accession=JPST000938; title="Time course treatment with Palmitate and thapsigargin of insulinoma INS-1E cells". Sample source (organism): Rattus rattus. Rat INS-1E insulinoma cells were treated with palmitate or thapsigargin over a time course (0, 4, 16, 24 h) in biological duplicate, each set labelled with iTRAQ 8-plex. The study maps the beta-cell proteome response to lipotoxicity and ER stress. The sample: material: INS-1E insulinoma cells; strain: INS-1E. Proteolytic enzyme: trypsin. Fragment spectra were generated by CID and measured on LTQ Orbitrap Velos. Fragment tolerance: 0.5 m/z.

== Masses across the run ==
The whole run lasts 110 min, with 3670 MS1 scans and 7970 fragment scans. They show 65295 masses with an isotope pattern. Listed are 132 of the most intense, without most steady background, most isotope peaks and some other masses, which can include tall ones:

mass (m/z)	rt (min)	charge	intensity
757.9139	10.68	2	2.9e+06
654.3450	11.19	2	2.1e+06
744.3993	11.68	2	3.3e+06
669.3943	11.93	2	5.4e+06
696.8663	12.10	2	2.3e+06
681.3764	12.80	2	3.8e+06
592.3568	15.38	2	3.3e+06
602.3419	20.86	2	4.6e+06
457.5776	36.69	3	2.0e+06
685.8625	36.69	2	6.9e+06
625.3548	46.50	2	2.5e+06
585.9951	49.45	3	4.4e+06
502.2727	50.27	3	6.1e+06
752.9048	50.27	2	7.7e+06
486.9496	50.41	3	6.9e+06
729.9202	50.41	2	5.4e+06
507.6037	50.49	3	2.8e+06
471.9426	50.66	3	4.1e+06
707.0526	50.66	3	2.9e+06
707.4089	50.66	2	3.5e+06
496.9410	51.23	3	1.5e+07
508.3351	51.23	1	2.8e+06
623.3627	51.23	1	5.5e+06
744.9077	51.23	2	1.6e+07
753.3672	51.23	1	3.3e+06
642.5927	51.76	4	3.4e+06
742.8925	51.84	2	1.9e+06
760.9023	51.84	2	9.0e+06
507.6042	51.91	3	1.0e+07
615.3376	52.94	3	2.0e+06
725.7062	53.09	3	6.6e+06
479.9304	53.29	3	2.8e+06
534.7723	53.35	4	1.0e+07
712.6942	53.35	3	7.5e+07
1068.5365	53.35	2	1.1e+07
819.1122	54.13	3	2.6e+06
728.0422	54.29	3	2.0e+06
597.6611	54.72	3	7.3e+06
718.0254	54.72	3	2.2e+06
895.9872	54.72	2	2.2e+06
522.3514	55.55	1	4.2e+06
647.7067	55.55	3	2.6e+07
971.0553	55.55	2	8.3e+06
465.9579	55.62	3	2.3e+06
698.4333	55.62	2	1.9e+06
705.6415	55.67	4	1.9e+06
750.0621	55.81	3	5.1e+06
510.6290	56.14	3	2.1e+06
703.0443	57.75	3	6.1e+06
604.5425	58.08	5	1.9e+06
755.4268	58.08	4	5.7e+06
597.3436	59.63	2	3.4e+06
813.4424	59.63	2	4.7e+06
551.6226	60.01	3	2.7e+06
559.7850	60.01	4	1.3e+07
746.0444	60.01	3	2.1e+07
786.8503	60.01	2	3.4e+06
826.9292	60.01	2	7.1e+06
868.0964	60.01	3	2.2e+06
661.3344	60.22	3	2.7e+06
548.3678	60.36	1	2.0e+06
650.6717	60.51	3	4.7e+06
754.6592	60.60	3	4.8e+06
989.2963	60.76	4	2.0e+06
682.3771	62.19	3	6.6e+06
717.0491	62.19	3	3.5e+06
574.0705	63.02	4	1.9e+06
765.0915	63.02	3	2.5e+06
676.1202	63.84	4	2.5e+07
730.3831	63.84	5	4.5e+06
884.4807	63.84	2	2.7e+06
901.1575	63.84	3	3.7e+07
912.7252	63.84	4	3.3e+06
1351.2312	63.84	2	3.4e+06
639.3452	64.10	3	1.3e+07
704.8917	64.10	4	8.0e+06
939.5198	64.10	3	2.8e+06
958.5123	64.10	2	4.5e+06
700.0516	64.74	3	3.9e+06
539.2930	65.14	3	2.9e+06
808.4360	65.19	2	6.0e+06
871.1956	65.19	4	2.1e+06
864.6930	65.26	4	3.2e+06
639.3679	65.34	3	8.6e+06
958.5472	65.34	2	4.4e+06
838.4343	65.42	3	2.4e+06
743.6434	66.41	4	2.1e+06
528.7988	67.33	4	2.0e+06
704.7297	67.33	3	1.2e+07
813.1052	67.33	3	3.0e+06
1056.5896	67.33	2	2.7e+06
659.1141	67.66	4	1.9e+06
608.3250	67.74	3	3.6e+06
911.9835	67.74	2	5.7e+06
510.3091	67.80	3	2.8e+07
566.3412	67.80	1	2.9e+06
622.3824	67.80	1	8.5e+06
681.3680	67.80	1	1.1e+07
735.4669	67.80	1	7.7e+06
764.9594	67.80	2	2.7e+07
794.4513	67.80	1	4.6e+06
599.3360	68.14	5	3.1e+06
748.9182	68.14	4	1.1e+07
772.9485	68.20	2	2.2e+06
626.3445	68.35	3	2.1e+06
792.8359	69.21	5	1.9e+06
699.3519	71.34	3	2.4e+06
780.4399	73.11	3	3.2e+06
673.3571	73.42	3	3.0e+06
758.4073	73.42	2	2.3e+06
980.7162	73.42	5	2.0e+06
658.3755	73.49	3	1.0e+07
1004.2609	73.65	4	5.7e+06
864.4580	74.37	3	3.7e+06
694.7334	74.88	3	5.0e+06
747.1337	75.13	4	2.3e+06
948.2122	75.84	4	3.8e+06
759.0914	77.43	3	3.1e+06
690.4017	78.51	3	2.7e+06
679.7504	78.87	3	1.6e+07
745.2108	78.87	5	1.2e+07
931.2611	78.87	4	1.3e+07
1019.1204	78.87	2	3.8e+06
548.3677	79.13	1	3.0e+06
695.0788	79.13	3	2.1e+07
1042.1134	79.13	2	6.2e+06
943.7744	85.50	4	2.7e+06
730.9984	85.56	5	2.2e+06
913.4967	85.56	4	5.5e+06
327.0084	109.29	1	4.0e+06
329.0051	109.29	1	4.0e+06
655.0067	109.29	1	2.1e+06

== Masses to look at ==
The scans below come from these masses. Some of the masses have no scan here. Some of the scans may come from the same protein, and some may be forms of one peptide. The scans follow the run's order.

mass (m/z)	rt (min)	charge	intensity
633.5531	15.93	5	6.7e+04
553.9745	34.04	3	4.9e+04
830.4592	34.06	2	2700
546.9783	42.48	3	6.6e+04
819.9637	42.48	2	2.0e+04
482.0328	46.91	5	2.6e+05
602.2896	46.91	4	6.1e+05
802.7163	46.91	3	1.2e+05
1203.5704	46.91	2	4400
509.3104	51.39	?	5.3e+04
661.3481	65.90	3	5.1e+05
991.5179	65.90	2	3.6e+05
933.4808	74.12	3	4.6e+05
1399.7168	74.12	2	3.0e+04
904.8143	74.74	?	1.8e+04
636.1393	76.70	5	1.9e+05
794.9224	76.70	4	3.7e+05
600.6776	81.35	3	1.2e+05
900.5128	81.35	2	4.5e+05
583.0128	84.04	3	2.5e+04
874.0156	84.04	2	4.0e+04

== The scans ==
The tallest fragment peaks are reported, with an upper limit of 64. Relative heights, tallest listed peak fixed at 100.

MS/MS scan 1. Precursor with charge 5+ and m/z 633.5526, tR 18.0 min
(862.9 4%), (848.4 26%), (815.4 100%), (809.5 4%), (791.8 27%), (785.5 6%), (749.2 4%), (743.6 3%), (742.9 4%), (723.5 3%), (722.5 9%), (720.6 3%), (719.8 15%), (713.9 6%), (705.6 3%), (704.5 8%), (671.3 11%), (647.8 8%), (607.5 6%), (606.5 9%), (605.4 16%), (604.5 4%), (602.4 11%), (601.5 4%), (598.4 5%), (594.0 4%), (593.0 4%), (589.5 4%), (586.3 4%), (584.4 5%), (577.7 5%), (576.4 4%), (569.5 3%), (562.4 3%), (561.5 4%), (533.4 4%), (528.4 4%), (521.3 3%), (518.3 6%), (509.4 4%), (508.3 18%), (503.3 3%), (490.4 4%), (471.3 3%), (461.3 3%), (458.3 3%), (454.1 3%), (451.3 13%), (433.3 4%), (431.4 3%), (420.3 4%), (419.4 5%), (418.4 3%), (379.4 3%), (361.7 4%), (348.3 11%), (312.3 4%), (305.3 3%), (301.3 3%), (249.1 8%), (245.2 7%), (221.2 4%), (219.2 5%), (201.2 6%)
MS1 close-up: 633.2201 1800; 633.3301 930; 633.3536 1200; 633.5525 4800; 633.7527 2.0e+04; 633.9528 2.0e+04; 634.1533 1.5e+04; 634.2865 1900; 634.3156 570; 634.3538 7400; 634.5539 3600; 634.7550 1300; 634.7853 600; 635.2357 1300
Peptide: [+304.2054]-DSLEPLPTILQAIEEGRPVPVSVPM[+15.9949]R - uncertain
Interpreted peaks:
(862.9 4%) = none, (848.4 26%) = b13(2+), (815.4 100%) = none, (809.5 4%) = none, (791.8 27%) = y14(2+), (785.5 6%) = none, (749.2 4%) = none, (743.6 3%) = none, (742.9 4%) = none, (723.5 3%) = none, (722.5 9%) = none, (720.6 3%) = none, (719.8 15%) = none, (713.9 6%) = none, (705.6 3%) = y6 13C, (704.5 8%) = y6, (671.3 11%) = none, (647.8 8%) = none, (607.5 6%) = none, (606.5 9%) = none, (605.4 16%) = y5, (604.5 4%) = none, (602.4 11%) = b3-18, (601.5 4%) = none, (598.4 5%) = none, (594.0 4%) = none, (593.0 4%) = none, (589.5 4%) = none, (586.3 4%) = none, (584.4 5%) = none, (577.7 5%) = none, (576.4 4%) = none, (569.5 3%) = none, (562.4 3%) = none, (561.5 4%) = none, (533.4 4%) = none, (528.4 4%) = none, (521.3 3%) = none, (518.3 6%) = y4, (509.4 4%) = none, (508.3 18%) = none, (503.3 3%) = none, (490.4 4%) = none, (471.3 3%) = none, (461.3 3%) = none, (458.3 3%) = none, (454.1 3%) = none, (451.3 13%) = none, (433.3 4%) = none, (431.4 3%) = none, (420.3 4%) = none, (419.4 5%) = y3, (418.4 3%) = none, (379.4 3%) = none, (361.7 4%) = none, (348.3 11%) = none, (312.3 4%) = none, (305.3 3%) = none, (301.3 3%) = none, (249.1 8%) = none, (245.2 7%) = none, (221.2 4%) = none, (219.2 5%) = none, (201.2 6%) = none

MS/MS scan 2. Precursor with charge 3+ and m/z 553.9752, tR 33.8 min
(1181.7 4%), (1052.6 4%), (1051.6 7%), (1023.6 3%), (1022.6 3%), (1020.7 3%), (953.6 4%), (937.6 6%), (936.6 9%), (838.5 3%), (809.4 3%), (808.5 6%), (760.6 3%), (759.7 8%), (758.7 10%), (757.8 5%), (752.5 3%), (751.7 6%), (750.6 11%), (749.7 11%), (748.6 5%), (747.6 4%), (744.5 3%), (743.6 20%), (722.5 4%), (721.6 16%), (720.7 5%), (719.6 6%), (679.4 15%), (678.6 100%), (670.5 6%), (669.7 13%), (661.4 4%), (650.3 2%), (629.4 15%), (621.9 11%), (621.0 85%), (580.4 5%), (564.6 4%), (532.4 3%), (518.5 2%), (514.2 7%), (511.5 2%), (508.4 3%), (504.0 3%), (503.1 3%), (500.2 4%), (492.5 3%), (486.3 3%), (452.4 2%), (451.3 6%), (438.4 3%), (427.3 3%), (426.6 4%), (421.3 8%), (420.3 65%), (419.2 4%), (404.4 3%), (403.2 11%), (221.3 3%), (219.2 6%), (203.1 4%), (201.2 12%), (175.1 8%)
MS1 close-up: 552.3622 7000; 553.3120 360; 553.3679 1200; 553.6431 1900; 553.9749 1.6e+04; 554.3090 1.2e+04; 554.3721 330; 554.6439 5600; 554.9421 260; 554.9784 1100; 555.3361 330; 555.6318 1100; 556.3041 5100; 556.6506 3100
Peptide: [+304.2054]-N[+0.9840]K[+304.2054]FEEVER - secure
Interpreted peaks:
(1181.7 4%) = none, (1052.6 4%) = none, (1051.6 7%) = none, (1023.6 3%) = none, (1022.6 3%) = none, (1020.7 3%) = none, (953.6 4%) = none, (937.6 6%) = none, (936.6 9%) = none, (838.5 3%) = none, (809.4 3%) = y6 13C, (808.5 6%) = y6, (760.6 3%) = none, (759.7 8%) = none, (758.7 10%) = none, (757.8 5%) = none, (752.5 3%) = none, (751.7 6%) = none, (750.6 11%) = none, (749.7 11%) = none, (748.6 5%) = none, (747.6 4%) = none, (744.5 3%) = none, (743.6 20%) = b7(2+), (722.5 4%) = none, (721.6 16%) = none, (720.7 5%) = none, (719.6 6%) = none, (679.4 15%) = none, (678.6 100%) = b6(2+), (670.5 6%) = none, (669.7 13%) = none, (661.4 4%) = y5, (650.3 2%) = none, (629.4 15%) = b5(2+), (621.9 11%) = none, (621.0 85%) = y7(2+), (580.4 5%) = none, (564.6 4%) = none, (532.4 3%) = y4, (518.5 2%) = none, (514.2 7%) = none, (511.5 2%) = none, (508.4 3%) = none, (504.0 3%) = none, (503.1 3%) = none, (500.2 4%) = none, (492.5 3%) = none, (486.3 3%) = none, (452.4 2%) = none, (451.3 6%) = none, (438.4 3%) = none, (427.3 3%) = none, (426.6 4%) = none, (421.3 8%) = b1 13C, (420.3 65%) = b1, (419.2 4%) = none, (404.4 3%) = y3 13C, (403.2 11%) = y3, (221.3 3%) = none, (219.2 6%) = none, (203.1 4%) = none, (201.2 12%) = none, (175.1 8%) = y1

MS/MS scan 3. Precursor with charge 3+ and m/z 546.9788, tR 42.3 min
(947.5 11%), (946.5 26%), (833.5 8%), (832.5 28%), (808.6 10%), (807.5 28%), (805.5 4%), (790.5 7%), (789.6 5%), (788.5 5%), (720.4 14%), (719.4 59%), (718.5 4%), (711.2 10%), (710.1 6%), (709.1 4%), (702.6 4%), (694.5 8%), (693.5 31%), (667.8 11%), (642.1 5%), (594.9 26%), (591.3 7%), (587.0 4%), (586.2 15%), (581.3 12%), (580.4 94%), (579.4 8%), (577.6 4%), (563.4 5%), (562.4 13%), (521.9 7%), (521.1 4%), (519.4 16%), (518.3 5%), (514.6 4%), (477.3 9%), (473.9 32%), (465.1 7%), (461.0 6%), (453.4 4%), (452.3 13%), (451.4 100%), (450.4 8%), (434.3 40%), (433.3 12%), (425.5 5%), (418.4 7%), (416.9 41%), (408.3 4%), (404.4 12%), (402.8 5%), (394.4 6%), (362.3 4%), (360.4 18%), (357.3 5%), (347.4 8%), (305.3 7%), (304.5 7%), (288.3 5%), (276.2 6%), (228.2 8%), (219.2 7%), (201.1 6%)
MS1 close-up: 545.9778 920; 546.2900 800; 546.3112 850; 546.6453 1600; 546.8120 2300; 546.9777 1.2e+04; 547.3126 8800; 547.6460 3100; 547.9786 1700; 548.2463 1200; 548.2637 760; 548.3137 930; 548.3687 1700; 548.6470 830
Peptide: [+304.2054]-GDNQLNLEK[+304.2054] - secure
Interpreted peaks:
(947.5 11%) = b6 13C, (946.5 26%) = b6, (833.5 8%) = b5 13C, (832.5 28%) = b5, (808.6 10%) = y4 13C, (807.5 28%) = y4, (805.5 4%) = none, (790.5 7%) = y4-17, (789.6 5%) = y4-18, (788.5 5%) = none, (720.4 14%) = b4 13C, (719.4 59%) = b4, (718.5 4%) = none, (711.2 10%) = none, (710.1 6%) = none, (709.1 4%) = none, (702.6 4%) = none, (694.5 8%) = y3 13C, (693.5 31%) = y3, (667.8 11%) = none, (642.1 5%) = none, (594.9 26%) = b8(2+), (591.3 7%) = b3, (587.0 4%) = none, (586.2 15%) = none, (581.3 12%) = y2 13C, (580.4 94%) = y2, (579.4 8%) = none, (577.6 4%) = none, (563.4 5%) = none, (562.4 13%) = y2-18, (521.9 7%) = none, (521.1 4%) = none, (519.4 16%) = none, (518.3 5%) = none, (514.6 4%) = none, (477.3 9%) = b2, (473.9 32%) = b6(2+), (465.1 7%) = none, (461.0 6%) = y5(2+), (453.4 4%) = none, (452.3 13%) = y1 13C, (451.4 100%) = y1, (450.4 8%) = none, (434.3 40%) = y1-17, (433.3 12%) = y1-18, (425.5 5%) = none, (418.4 7%) = none, (416.9 41%) = b5(2+), (408.3 4%) = none, (404.4 12%) = y4(2+), (402.8 5%) = none, (394.4 6%) = none, (362.3 4%) = b1, (360.4 18%) = b4(2+), (357.3 5%) = none, (347.4 8%) = none, (305.3 7%) = none, (304.5 7%) = none, (288.3 5%) = none, (276.2 6%) = none, (228.2 8%) = none, (219.2 7%) = none, (201.1 6%) = none

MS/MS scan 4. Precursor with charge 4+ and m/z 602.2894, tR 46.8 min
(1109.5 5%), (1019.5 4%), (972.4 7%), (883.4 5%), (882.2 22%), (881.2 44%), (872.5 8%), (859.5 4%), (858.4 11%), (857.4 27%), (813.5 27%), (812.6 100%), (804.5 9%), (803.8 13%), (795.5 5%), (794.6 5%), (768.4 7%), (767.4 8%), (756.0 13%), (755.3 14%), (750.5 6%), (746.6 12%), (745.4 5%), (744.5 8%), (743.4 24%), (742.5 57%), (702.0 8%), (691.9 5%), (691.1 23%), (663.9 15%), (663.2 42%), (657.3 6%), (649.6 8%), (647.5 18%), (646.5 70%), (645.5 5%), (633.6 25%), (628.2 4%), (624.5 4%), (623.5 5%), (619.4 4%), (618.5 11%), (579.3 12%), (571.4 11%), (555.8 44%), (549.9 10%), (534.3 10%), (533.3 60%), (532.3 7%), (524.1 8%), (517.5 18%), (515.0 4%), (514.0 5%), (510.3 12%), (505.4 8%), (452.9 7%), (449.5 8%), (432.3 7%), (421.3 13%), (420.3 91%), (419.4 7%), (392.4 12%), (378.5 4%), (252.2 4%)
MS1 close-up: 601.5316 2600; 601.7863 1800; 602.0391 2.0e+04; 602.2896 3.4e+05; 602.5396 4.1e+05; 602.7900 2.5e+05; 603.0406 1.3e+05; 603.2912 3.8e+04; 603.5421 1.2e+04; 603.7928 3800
Peptide: [+304.2054]-DLLHNEDRHDDYFQER - secure
Interpreted peaks:
(1109.5 5%) = y8, (1019.5 4%) = none, (972.4 7%) = y7, (883.4 5%) = none, (882.2 22%) = none, (881.2 44%) = y13(2+), (872.5 8%) = none, (859.5 4%) = none, (858.4 11%) = y6 13C, (857.4 27%) = y6, (813.5 27%) = none, (812.6 100%) = y12(2+), (804.5 9%) = none, (803.8 13%) = none, (795.5 5%) = none, (794.6 5%) = none, (768.4 7%) = none, (767.4 8%) = none, (756.0 13%) = none, (755.3 14%) = y11(2+), (750.5 6%) = none, (746.6 12%) = y11-18(2+), (745.4 5%) = none, (744.5 8%) = none, (743.4 24%) = y5 13C, (742.5 57%) = y5, (702.0 8%) = b14(3+), (691.9 5%) = none, (691.1 23%) = y10(2+), (663.9 15%) = none, (663.2 42%) = y15(3+), (657.3 6%) = none, (649.6 8%) = b8(2+), (647.5 18%) = b3 13C, (646.5 70%) = b3, (645.5 5%) = none, (633.6 25%) = y9(2+), (628.2 4%) = none, (624.5 4%) = none, (623.5 5%) = none, (619.4 4%) = none, (618.5 11%) = a3, (579.3 12%) = y4, (571.4 11%) = b7(2+), (555.8 44%) = none, (549.9 10%) = none, (534.3 10%) = b2 13C, (533.3 60%) = b2, (532.3 7%) = none, (524.1 8%) = none, (517.5 18%) = b10(3+), (515.0 4%) = none, (514.0 5%) = b6(2+), (510.3 12%) = none, (505.4 8%) = a2, (452.9 7%) = none, (449.5 8%) = b5(2+), (432.3 7%) = y3, (421.3 13%) = b1 13C, (420.3 91%) = b1, (419.4 7%) = none, (392.4 12%) = b4(2+), (378.5 4%) = none, (252.2 4%) = none

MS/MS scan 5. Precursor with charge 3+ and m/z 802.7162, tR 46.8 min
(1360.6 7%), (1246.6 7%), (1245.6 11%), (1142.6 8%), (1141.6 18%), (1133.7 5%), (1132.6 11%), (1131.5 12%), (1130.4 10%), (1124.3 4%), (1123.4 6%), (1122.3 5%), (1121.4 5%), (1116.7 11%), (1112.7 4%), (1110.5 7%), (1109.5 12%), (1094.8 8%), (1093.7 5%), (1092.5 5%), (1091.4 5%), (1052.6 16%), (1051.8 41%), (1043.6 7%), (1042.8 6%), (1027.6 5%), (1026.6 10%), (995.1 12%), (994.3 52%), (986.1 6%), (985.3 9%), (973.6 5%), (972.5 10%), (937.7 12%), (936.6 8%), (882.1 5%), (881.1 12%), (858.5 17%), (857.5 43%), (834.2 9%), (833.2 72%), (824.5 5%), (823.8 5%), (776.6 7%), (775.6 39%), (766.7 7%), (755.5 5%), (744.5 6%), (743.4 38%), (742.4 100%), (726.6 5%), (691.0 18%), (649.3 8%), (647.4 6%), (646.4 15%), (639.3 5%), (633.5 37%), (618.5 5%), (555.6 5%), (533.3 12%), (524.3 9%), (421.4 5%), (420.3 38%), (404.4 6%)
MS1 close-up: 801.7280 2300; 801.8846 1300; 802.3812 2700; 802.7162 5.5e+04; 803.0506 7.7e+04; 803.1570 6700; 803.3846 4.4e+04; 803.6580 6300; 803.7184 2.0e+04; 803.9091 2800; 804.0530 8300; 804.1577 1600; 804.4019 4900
Same neutral mass as scan 4, in a different charge state and at about the same time. Recurring here: scan 4's b8(2+), y5, y6, y7, y8, y9(2+), y10(2+) and y13(2+).
Peptide: [+304.2054]-DLLHNEDRHDDYFQER - secure
Interpreted peaks:
(1360.6 7%) = none, (1246.6 7%) = none, (1245.6 11%) = none, (1142.6 8%) = b7 13C, (1141.6 18%) = b7, (1133.7 5%) = none, (1132.6 11%) = none, (1131.5 12%) = none, (1130.4 10%) = none, (1124.3 4%) = none, (1123.4 6%) = none, (1122.3 5%) = none, (1121.4 5%) = none, (1116.7 11%) = b15(2+), (1112.7 4%) = none, (1110.5 7%) = y8 13C, (1109.5 12%) = y8, (1094.8 8%) = none, (1093.7 5%) = none, (1092.5 5%) = none, (1091.4 5%) = none, (1052.6 16%) = none, (1051.8 41%) = b14(2+), (1043.6 7%) = none, (1042.8 6%) = none, (1027.6 5%) = b6 13C, (1026.6 10%) = b6, (995.1 12%) = none, (994.3 52%) = y15(2+), (986.1 6%) = none, (985.3 9%) = none, (973.6 5%) = y7 13C, (972.5 10%) = y7, (937.7 12%) = y14(2+), (936.6 8%) = none, (882.1 5%) = none, (881.1 12%) = y13(2+), (858.5 17%) = y6 13C, (857.5 43%) = y6, (834.2 9%) = none, (833.2 72%) = b11(2+), (824.5 5%) = none, (823.8 5%) = none, (776.6 7%) = none, (775.6 39%) = b10(2+), (766.7 7%) = none, (755.5 5%) = none, (744.5 6%) = none, (743.4 38%) = y5 13C, (742.4 100%) = y5, (726.6 5%) = none, (691.0 18%) = y10(2+), (649.3 8%) = b8(2+), (647.4 6%) = b3 13C, (646.4 15%) = b3, (639.3 5%) = none, (633.5 37%) = y9(2+), (618.5 5%) = a3, (555.6 5%) = none, (533.3 12%) = b2, (524.3 9%) = none, (421.4 5%) = b1 13C, (420.3 38%) = b1, (404.4 6%) = none

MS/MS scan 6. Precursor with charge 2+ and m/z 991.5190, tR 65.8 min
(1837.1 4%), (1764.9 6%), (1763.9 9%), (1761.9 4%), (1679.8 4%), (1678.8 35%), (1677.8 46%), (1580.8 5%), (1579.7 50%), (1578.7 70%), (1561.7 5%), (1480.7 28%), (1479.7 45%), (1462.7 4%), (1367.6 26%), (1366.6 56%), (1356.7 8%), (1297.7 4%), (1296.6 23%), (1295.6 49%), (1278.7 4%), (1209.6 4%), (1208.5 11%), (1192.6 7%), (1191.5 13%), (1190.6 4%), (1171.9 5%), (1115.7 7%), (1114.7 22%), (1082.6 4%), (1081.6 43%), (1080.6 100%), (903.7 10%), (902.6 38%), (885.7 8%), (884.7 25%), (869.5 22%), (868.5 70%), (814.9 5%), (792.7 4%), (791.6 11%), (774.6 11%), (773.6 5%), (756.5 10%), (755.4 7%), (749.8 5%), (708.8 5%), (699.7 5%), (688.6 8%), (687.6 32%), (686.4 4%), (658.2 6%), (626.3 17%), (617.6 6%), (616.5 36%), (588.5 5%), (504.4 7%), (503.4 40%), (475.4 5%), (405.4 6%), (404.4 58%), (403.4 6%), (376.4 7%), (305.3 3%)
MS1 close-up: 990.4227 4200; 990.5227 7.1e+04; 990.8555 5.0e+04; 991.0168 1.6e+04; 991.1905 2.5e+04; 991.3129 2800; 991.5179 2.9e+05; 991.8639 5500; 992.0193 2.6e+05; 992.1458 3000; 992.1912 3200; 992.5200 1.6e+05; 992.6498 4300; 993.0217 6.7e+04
Peptide: [+304.2054]-VVLASQPDLEC[+57.0215]GFSR - secure
Interpreted peaks:
(1837.1 4%) = none, (1764.9 6%) = none, (1763.9 9%) = none, (1761.9 4%) = none, (1679.8 4%) = none, (1678.8 35%) = none, (1677.8 46%) = none, (1580.8 5%) = none, (1579.7 50%) = y14 13C, (1578.7 70%) = y14, (1561.7 5%) = y14-17, (1480.7 28%) = y13 13C, (1479.7 45%) = y13, (1462.7 4%) = y13-17, (1367.6 26%) = y12 13C, (1366.6 56%) = y12, (1356.7 8%) = b10, (1297.7 4%) = none, (1296.6 23%) = y11 13C, (1295.6 49%) = y11, (1278.7 4%) = y11-17, (1209.6 4%) = y10 13C, (1208.5 11%) = y10, (1192.6 7%) = y10-17 13C, (1191.5 13%) = y10-17, (1190.6 4%) = y10-18, (1171.9 5%) = none, (1115.7 7%) = b8 13C, (1114.7 22%) = b8, (1082.6 4%) = none, (1081.6 43%) = y9 13C, (1080.6 100%) = y9, (903.7 10%) = b6 13C, (902.6 38%) = b6, (885.7 8%) = none, (884.7 25%) = b6-18, (869.5 22%) = y7 13C, (868.5 70%) = y7, (814.9 5%) = none, (792.7 4%) = none, (791.6 11%) = none, (774.6 11%) = b5, (773.6 5%) = none, (756.5 10%) = b5-18, (755.4 7%) = y6, (749.8 5%) = none, (708.8 5%) = none, (699.7 5%) = none, (688.6 8%) = b4 13C, (687.6 32%) = b4, (686.4 4%) = none, (658.2 6%) = none, (626.3 17%) = y5, (617.6 6%) = b3 13C, (616.5 36%) = b3, (588.5 5%) = a3, (504.4 7%) = b2 13C, (503.4 40%) = b2, (475.4 5%) = a2, (405.4 6%) = b1 13C, (404.4 58%) = b1, (403.4 6%) = none, (376.4 7%) = a1, (305.3 3%) = none

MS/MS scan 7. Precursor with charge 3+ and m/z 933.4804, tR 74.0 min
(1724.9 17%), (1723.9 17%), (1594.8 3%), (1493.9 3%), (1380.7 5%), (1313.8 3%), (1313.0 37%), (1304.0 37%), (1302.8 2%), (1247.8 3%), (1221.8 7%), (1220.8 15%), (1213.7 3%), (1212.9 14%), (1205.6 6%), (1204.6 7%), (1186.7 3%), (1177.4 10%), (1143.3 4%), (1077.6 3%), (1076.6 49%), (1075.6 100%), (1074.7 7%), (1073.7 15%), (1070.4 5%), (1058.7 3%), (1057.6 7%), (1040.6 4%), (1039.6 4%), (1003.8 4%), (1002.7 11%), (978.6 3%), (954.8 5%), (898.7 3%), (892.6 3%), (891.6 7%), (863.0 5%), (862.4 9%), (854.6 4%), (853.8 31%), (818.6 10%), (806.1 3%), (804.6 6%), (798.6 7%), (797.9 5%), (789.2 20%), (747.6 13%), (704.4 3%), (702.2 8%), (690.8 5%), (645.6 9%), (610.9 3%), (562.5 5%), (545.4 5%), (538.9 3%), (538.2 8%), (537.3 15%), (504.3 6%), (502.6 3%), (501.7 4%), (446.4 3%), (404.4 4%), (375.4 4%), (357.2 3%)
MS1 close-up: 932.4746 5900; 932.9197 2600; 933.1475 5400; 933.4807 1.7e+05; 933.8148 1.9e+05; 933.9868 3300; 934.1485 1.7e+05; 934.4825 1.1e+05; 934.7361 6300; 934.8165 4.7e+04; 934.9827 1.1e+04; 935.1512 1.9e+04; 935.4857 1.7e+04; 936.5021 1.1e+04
Peptide: [+304.2054]-VASGQALAAFC[+57.0215]LTEPSSGSDVASIR - secure
Interpreted peaks:
(1724.9 17%) = b14 13C, (1723.9 17%) = b14, (1594.8 3%) = b13, (1493.9 3%) = b12, (1380.7 5%) = b11, (1313.8 3%) = none, (1313.0 37%) = b24(2+), (1304.0 37%) = b24-18(2+), (1302.8 2%) = none, (1247.8 3%) = none, (1221.8 7%) = b10 13C, (1220.8 15%) = b10, (1213.7 3%) = none, (1212.9 14%) = b22(2+), (1205.6 6%) = y12 13C, (1204.6 7%) = y12, (1186.7 3%) = y12-18, (1177.4 10%) = b21(2+), (1143.3 4%) = none, (1077.6 3%) = none, (1076.6 49%) = y11 13C, (1075.6 100%) = y11, (1074.7 7%) = b9 13C, (1073.7 15%) = b9, (1070.4 5%) = none, (1058.7 3%) = none, (1057.6 7%) = y11-18, (1040.6 4%) = none, (1039.6 4%) = none, (1003.8 4%) = b8 13C, (1002.7 11%) = b8, (978.6 3%) = y10, (954.8 5%) = b16(2+), (898.7 3%) = none, (892.6 3%) = y9 13C, (891.6 7%) = y9, (863.0 5%) = none, (862.4 9%) = b14(2+), (854.6 4%) = none, (853.8 31%) = b14-18(2+), (818.6 10%) = b6, (806.1 3%) = none, (804.6 6%) = y8, (798.6 7%) = none, (797.9 5%) = none, (789.2 20%) = b13-18(2+), (747.6 13%) = none, (704.4 3%) = none, (702.2 8%) = none, (690.8 5%) = none, (645.6 9%) = none, (610.9 3%) = none, (562.5 5%) = b3, (545.4 5%) = y5, (538.9 3%) = none, (538.2 8%) = none, (537.3 15%) = b9(2+), (504.3 6%) = none, (502.6 3%) = none, (501.7 4%) = none, (446.4 3%) = none, (404.4 4%) = b1, (375.4 4%) = y3, (357.2 3%) = none

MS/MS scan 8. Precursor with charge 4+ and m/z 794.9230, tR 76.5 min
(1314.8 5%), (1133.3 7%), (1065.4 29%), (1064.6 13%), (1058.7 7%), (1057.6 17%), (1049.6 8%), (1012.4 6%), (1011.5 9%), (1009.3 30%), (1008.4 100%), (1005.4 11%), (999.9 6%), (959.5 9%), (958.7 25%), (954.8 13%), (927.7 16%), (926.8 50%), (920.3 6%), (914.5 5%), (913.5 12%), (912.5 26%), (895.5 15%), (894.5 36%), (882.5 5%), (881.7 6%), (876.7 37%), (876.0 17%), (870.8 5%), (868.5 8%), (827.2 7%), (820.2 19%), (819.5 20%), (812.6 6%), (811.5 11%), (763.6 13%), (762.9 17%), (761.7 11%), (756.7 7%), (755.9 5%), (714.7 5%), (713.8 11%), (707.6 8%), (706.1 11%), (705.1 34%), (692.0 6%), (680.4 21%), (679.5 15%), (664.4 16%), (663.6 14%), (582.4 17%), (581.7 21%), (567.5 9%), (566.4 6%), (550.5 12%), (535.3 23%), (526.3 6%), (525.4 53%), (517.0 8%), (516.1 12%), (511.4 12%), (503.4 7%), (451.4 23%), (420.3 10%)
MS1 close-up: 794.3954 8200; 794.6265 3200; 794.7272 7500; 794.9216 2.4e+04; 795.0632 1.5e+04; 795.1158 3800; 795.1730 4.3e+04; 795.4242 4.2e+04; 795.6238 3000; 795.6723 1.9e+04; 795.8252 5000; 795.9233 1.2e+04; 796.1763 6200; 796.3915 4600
Peptide: [+304.2054]-DDEFTHLYTLIVRPDNTYEVK[+304.2054] - secure
Interpreted peaks:
(1314.8 5%) = none, (1133.3 7%) = y16(2+), (1065.4 29%) = none, (1064.6 13%) = y15(2+), (1058.7 7%) = y6 13C, (1057.6 17%) = y6, (1049.6 8%) = b6, (1012.4 6%) = none, (1011.5 9%) = none, (1009.3 30%) = none, (1008.4 100%) = y14(2+), (1005.4 11%) = none, (999.9 6%) = none, (959.5 9%) = none, (958.7 25%) = none, (954.8 13%) = b13(2+), (927.7 16%) = none, (926.8 50%) = y13(2+), (920.3 6%) = none, (914.5 5%) = none, (913.5 12%) = b5 13C, (912.5 26%) = b5, (895.5 15%) = b5-18 13C, (894.5 36%) = b5-18, (882.5 5%) = none, (881.7 6%) = none, (876.7 37%) = b12(2+) or b19(3+), (876.0 17%) = none, (870.8 5%) = none, (868.5 8%) = none, (827.2 7%) = b11(2+), (820.2 19%) = none, (819.5 20%) = y11(2+), (812.6 6%) = b4 13C, (811.5 11%) = b4, (763.6 13%) = none, (762.9 17%) = y10(2+), (761.7 11%) = none, (756.7 7%) = none, (755.9 5%) = y16(3+), (714.7 5%) = none, (713.8 11%) = none, (707.6 8%) = none, (706.1 11%) = none, (705.1 34%) = none, (692.0 6%) = none, (680.4 21%) = none, (679.5 15%) = y3, (664.4 16%) = b3, (663.6 14%) = b8(2+), (582.4 17%) = none, (581.7 21%) = none, (567.5 9%) = none, (566.4 6%) = none, (550.5 12%) = y2, (535.3 23%) = b2, (526.3 6%) = none, (525.4 53%) = b6(2+), (517.0 8%) = none, (516.1 12%) = none, (511.4 12%) = none, (503.4 7%) = none, (451.4 23%) = y1, (420.3 10%) = b1

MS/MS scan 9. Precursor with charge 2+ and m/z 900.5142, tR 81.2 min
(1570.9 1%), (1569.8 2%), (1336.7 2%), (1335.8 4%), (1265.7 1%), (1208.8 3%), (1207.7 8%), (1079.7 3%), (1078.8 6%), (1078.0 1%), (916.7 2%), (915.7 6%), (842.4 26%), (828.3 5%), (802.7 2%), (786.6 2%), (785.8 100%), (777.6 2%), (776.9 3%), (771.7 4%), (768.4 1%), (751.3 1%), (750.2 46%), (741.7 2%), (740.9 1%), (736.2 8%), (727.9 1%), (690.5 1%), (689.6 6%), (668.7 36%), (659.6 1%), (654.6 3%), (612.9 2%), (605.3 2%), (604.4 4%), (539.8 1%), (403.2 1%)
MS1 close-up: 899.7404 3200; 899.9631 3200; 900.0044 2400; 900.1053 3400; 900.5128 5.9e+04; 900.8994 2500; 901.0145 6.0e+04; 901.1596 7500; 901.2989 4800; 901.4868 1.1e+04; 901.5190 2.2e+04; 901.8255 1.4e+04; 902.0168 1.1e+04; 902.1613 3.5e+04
Peptide: [+304.2054]-IRDLLYEQYAIV - secure
Interpreted peaks:
(1570.9 1%) = none, (1569.8 2%) = none, (1336.7 2%) = b8 13C, (1335.8 4%) = b8, (1265.7 1%) = none, (1208.8 3%) = none, (1207.7 8%) = b7, (1079.7 3%) = b6 13C, (1078.8 6%) = b6, (1078.0 1%) = none, (916.7 2%) = b5 13C, (915.7 6%) = b5, (842.4 26%) = b11(2+), (828.3 5%) = none, (802.7 2%) = b4, (786.6 2%) = none, (785.8 100%) = b10(2+) or b4-17, (777.6 2%) = none, (776.9 3%) = none, (771.7 4%) = none, (768.4 1%) = none, (751.3 1%) = none, (750.2 46%) = b9(2+), (741.7 2%) = none, (740.9 1%) = none, (736.2 8%) = none, (727.9 1%) = none, (690.5 1%) = b3 13C, (689.6 6%) = b3, (668.7 36%) = b8(2+), (659.6 1%) = none, (654.6 3%) = none, (612.9 2%) = none, (605.3 2%) = none, (604.4 4%) = b7(2+), (539.8 1%) = none, (403.2 1%) = none

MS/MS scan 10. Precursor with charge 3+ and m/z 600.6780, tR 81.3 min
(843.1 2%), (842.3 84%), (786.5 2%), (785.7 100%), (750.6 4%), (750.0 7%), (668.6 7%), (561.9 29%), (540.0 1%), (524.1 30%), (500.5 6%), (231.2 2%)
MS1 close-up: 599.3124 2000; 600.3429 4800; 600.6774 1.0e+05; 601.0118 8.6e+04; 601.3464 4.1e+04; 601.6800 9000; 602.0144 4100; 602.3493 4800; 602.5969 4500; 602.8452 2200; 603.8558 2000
Same neutral mass as scan 9, at another charge and at about the same time. Recurring here: scan 9's b8(2+), b9(2+) and b11(2+).
Peptide: [+304.2054]-IRDLLYEQYAIV - probable
Interpreted peaks:
(843.1 2%) = none, (842.3 84%) = b11(2+), (786.5 2%) = none, (785.7 100%) = b10(2+), (750.6 4%) = none, (750.0 7%) = b9(2+), (668.6 7%) = b8(2+), (561.9 29%) = none, (540.0 1%) = none, (524.1 30%) = none, (500.5 6%) = none, (231.2 2%) = y2

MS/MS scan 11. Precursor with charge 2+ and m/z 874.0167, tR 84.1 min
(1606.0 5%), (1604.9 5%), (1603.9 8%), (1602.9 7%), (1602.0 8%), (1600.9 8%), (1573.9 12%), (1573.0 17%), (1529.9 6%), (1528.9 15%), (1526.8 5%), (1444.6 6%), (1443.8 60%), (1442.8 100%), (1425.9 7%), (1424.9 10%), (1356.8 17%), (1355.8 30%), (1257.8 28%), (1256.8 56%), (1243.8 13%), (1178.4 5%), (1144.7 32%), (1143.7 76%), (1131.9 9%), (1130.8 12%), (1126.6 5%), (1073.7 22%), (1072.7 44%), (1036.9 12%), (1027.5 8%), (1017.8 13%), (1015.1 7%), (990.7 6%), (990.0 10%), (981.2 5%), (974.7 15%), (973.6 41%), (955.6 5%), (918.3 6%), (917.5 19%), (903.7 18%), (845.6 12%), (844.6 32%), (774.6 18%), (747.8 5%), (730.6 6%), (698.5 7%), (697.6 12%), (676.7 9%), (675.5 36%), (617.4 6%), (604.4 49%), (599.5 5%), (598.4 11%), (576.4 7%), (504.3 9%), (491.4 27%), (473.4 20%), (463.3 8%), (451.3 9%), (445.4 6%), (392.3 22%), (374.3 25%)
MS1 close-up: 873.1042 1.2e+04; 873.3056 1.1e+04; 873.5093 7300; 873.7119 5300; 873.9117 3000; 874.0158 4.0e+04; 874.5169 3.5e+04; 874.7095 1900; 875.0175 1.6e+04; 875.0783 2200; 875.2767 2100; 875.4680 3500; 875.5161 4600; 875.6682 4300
Peptide: [+304.2054]-SVLAVENLLTLDR - secure
Interpreted peaks:
(1606.0 5%) = none, (1604.9 5%) = none, (1603.9 8%) = none, (1602.9 7%) = none, (1602.0 8%) = none, (1600.9 8%) = none, (1573.9 12%) = b12 13C, (1573.0 17%) = b12, (1529.9 6%) = none, (1528.9 15%) = none, (1526.8 5%) = none, (1444.6 6%) = none, (1443.8 60%) = none, (1442.8 100%) = none, (1425.9 7%) = none, (1424.9 10%) = none, (1356.8 17%) = y12 13C, (1355.8 30%) = y12, (1257.8 28%) = y11 13C, (1256.8 56%) = y11, (1243.8 13%) = b9, (1178.4 5%) = none, (1144.7 32%) = y10 13C, (1143.7 76%) = y10, (1131.9 9%) = b8 13C, (1130.8 12%) = b8, (1126.6 5%) = y10-17, (1073.7 22%) = y9 13C, (1072.7 44%) = y9, (1036.9 12%) = none, (1027.5 8%) = none, (1017.8 13%) = b7, (1015.1 7%) = none, (990.7 6%) = none, (990.0 10%) = none, (981.2 5%) = none, (974.7 15%) = y8 13C, (973.6 41%) = y8, (955.6 5%) = y8-18, (918.3 6%) = none, (917.5 19%) = none, (903.7 18%) = b6, (845.6 12%) = y7 13C, (844.6 32%) = y7, (774.6 18%) = b5, (747.8 5%) = none, (730.6 6%) = y6, (698.5 7%) = none, (697.6 12%) = none, (676.7 9%) = b4 13C, (675.5 36%) = b4, (617.4 6%) = y5, (604.4 49%) = b3, (599.5 5%) = none, (598.4 11%) = none, (576.4 7%) = a3, (504.3 9%) = y4, (491.4 27%) = b2, (473.4 20%) = b2-18, (463.3 8%) = a2, (451.3 9%) = none, (445.4 6%) = none, (392.3 22%) = b1, (374.3 25%) = none

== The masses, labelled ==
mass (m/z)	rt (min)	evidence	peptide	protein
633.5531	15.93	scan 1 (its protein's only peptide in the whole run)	[+304.2054]-DSLEPLPTILQAIEEGRPVPVSVPM[+15.9949]R (uncertain)	Rasal3, if the peptide is right (rests on one peptide)
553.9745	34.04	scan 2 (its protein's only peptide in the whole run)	[+304.2054]-N[+0.9840]K[+304.2054]FEEVER	Prkcsh (rests on one peptide)
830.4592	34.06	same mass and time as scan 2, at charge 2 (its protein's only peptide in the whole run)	[+304.2054]-N[+0.9840]K[+304.2054]FEEVER	Prkcsh (rests on one peptide)
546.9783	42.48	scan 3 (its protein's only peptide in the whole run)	[+304.2054]-GDNQLNLEK[+304.2054]	Iars1 (rests on one peptide)
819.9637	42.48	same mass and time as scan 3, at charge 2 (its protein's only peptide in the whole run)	[+304.2054]-GDNQLNLEK[+304.2054]	Iars1 (rests on one peptide)
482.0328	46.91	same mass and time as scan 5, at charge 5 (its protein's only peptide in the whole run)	[+304.2054]-DLLHNEDRHDDYFQER	Cpsf7 (rests on one peptide)
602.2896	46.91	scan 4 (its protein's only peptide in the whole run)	[+304.2054]-DLLHNEDRHDDYFQER	Cpsf7 (rests on one peptide)
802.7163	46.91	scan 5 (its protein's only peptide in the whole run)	[+304.2054]-DLLHNEDRHDDYFQER	Cpsf7 (rests on one peptide)
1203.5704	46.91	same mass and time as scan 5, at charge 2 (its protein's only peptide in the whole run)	[+304.2054]-DLLHNEDRHDDYFQER	Cpsf7 (rests on one peptide)
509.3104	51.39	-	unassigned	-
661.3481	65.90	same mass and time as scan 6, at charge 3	[+304.2054]-VVLASQPDLEC[+57.0215]GFSR	Cpsf2
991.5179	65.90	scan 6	[+304.2054]-VVLASQPDLEC[+57.0215]GFSR	Cpsf2
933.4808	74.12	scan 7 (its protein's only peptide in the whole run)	[+304.2054]-VASGQALAAFC[+57.0215]LTEPSSGSDVASIR	Acadvl (rests on one peptide)
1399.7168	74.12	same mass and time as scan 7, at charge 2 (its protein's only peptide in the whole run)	[+304.2054]-VASGQALAAFC[+57.0215]LTEPSSGSDVASIR	Acadvl (rests on one peptide)
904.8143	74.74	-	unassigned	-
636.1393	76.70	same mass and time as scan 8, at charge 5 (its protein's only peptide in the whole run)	[+304.2054]-DDEFTHLYTLIVRPDNTYEVK[+304.2054]	Calr (rests on one peptide)
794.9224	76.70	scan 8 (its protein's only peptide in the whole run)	[+304.2054]-DDEFTHLYTLIVRPDNTYEVK[+304.2054]	Calr (rests on one peptide)
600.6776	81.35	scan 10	[+304.2054]-IRDLLYEQYAIV	Cpsf2
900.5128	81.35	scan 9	[+304.2054]-IRDLLYEQYAIV	Cpsf2
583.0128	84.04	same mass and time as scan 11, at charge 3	[+304.2054]-SVLAVENLLTLDR	Kif13b
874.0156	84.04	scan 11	[+304.2054]-SVLAVENLLTLDR	Kif13b

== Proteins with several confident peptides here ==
- Scans 6, 9 and 10: 2 peptides of Cleavage and polyadenylation specificity factor subunit 2 (Cpsf2, A0A0G2KA08, Rattus norvegicus). These scans cover residues 343-357 and 789-800 of its 800 residues.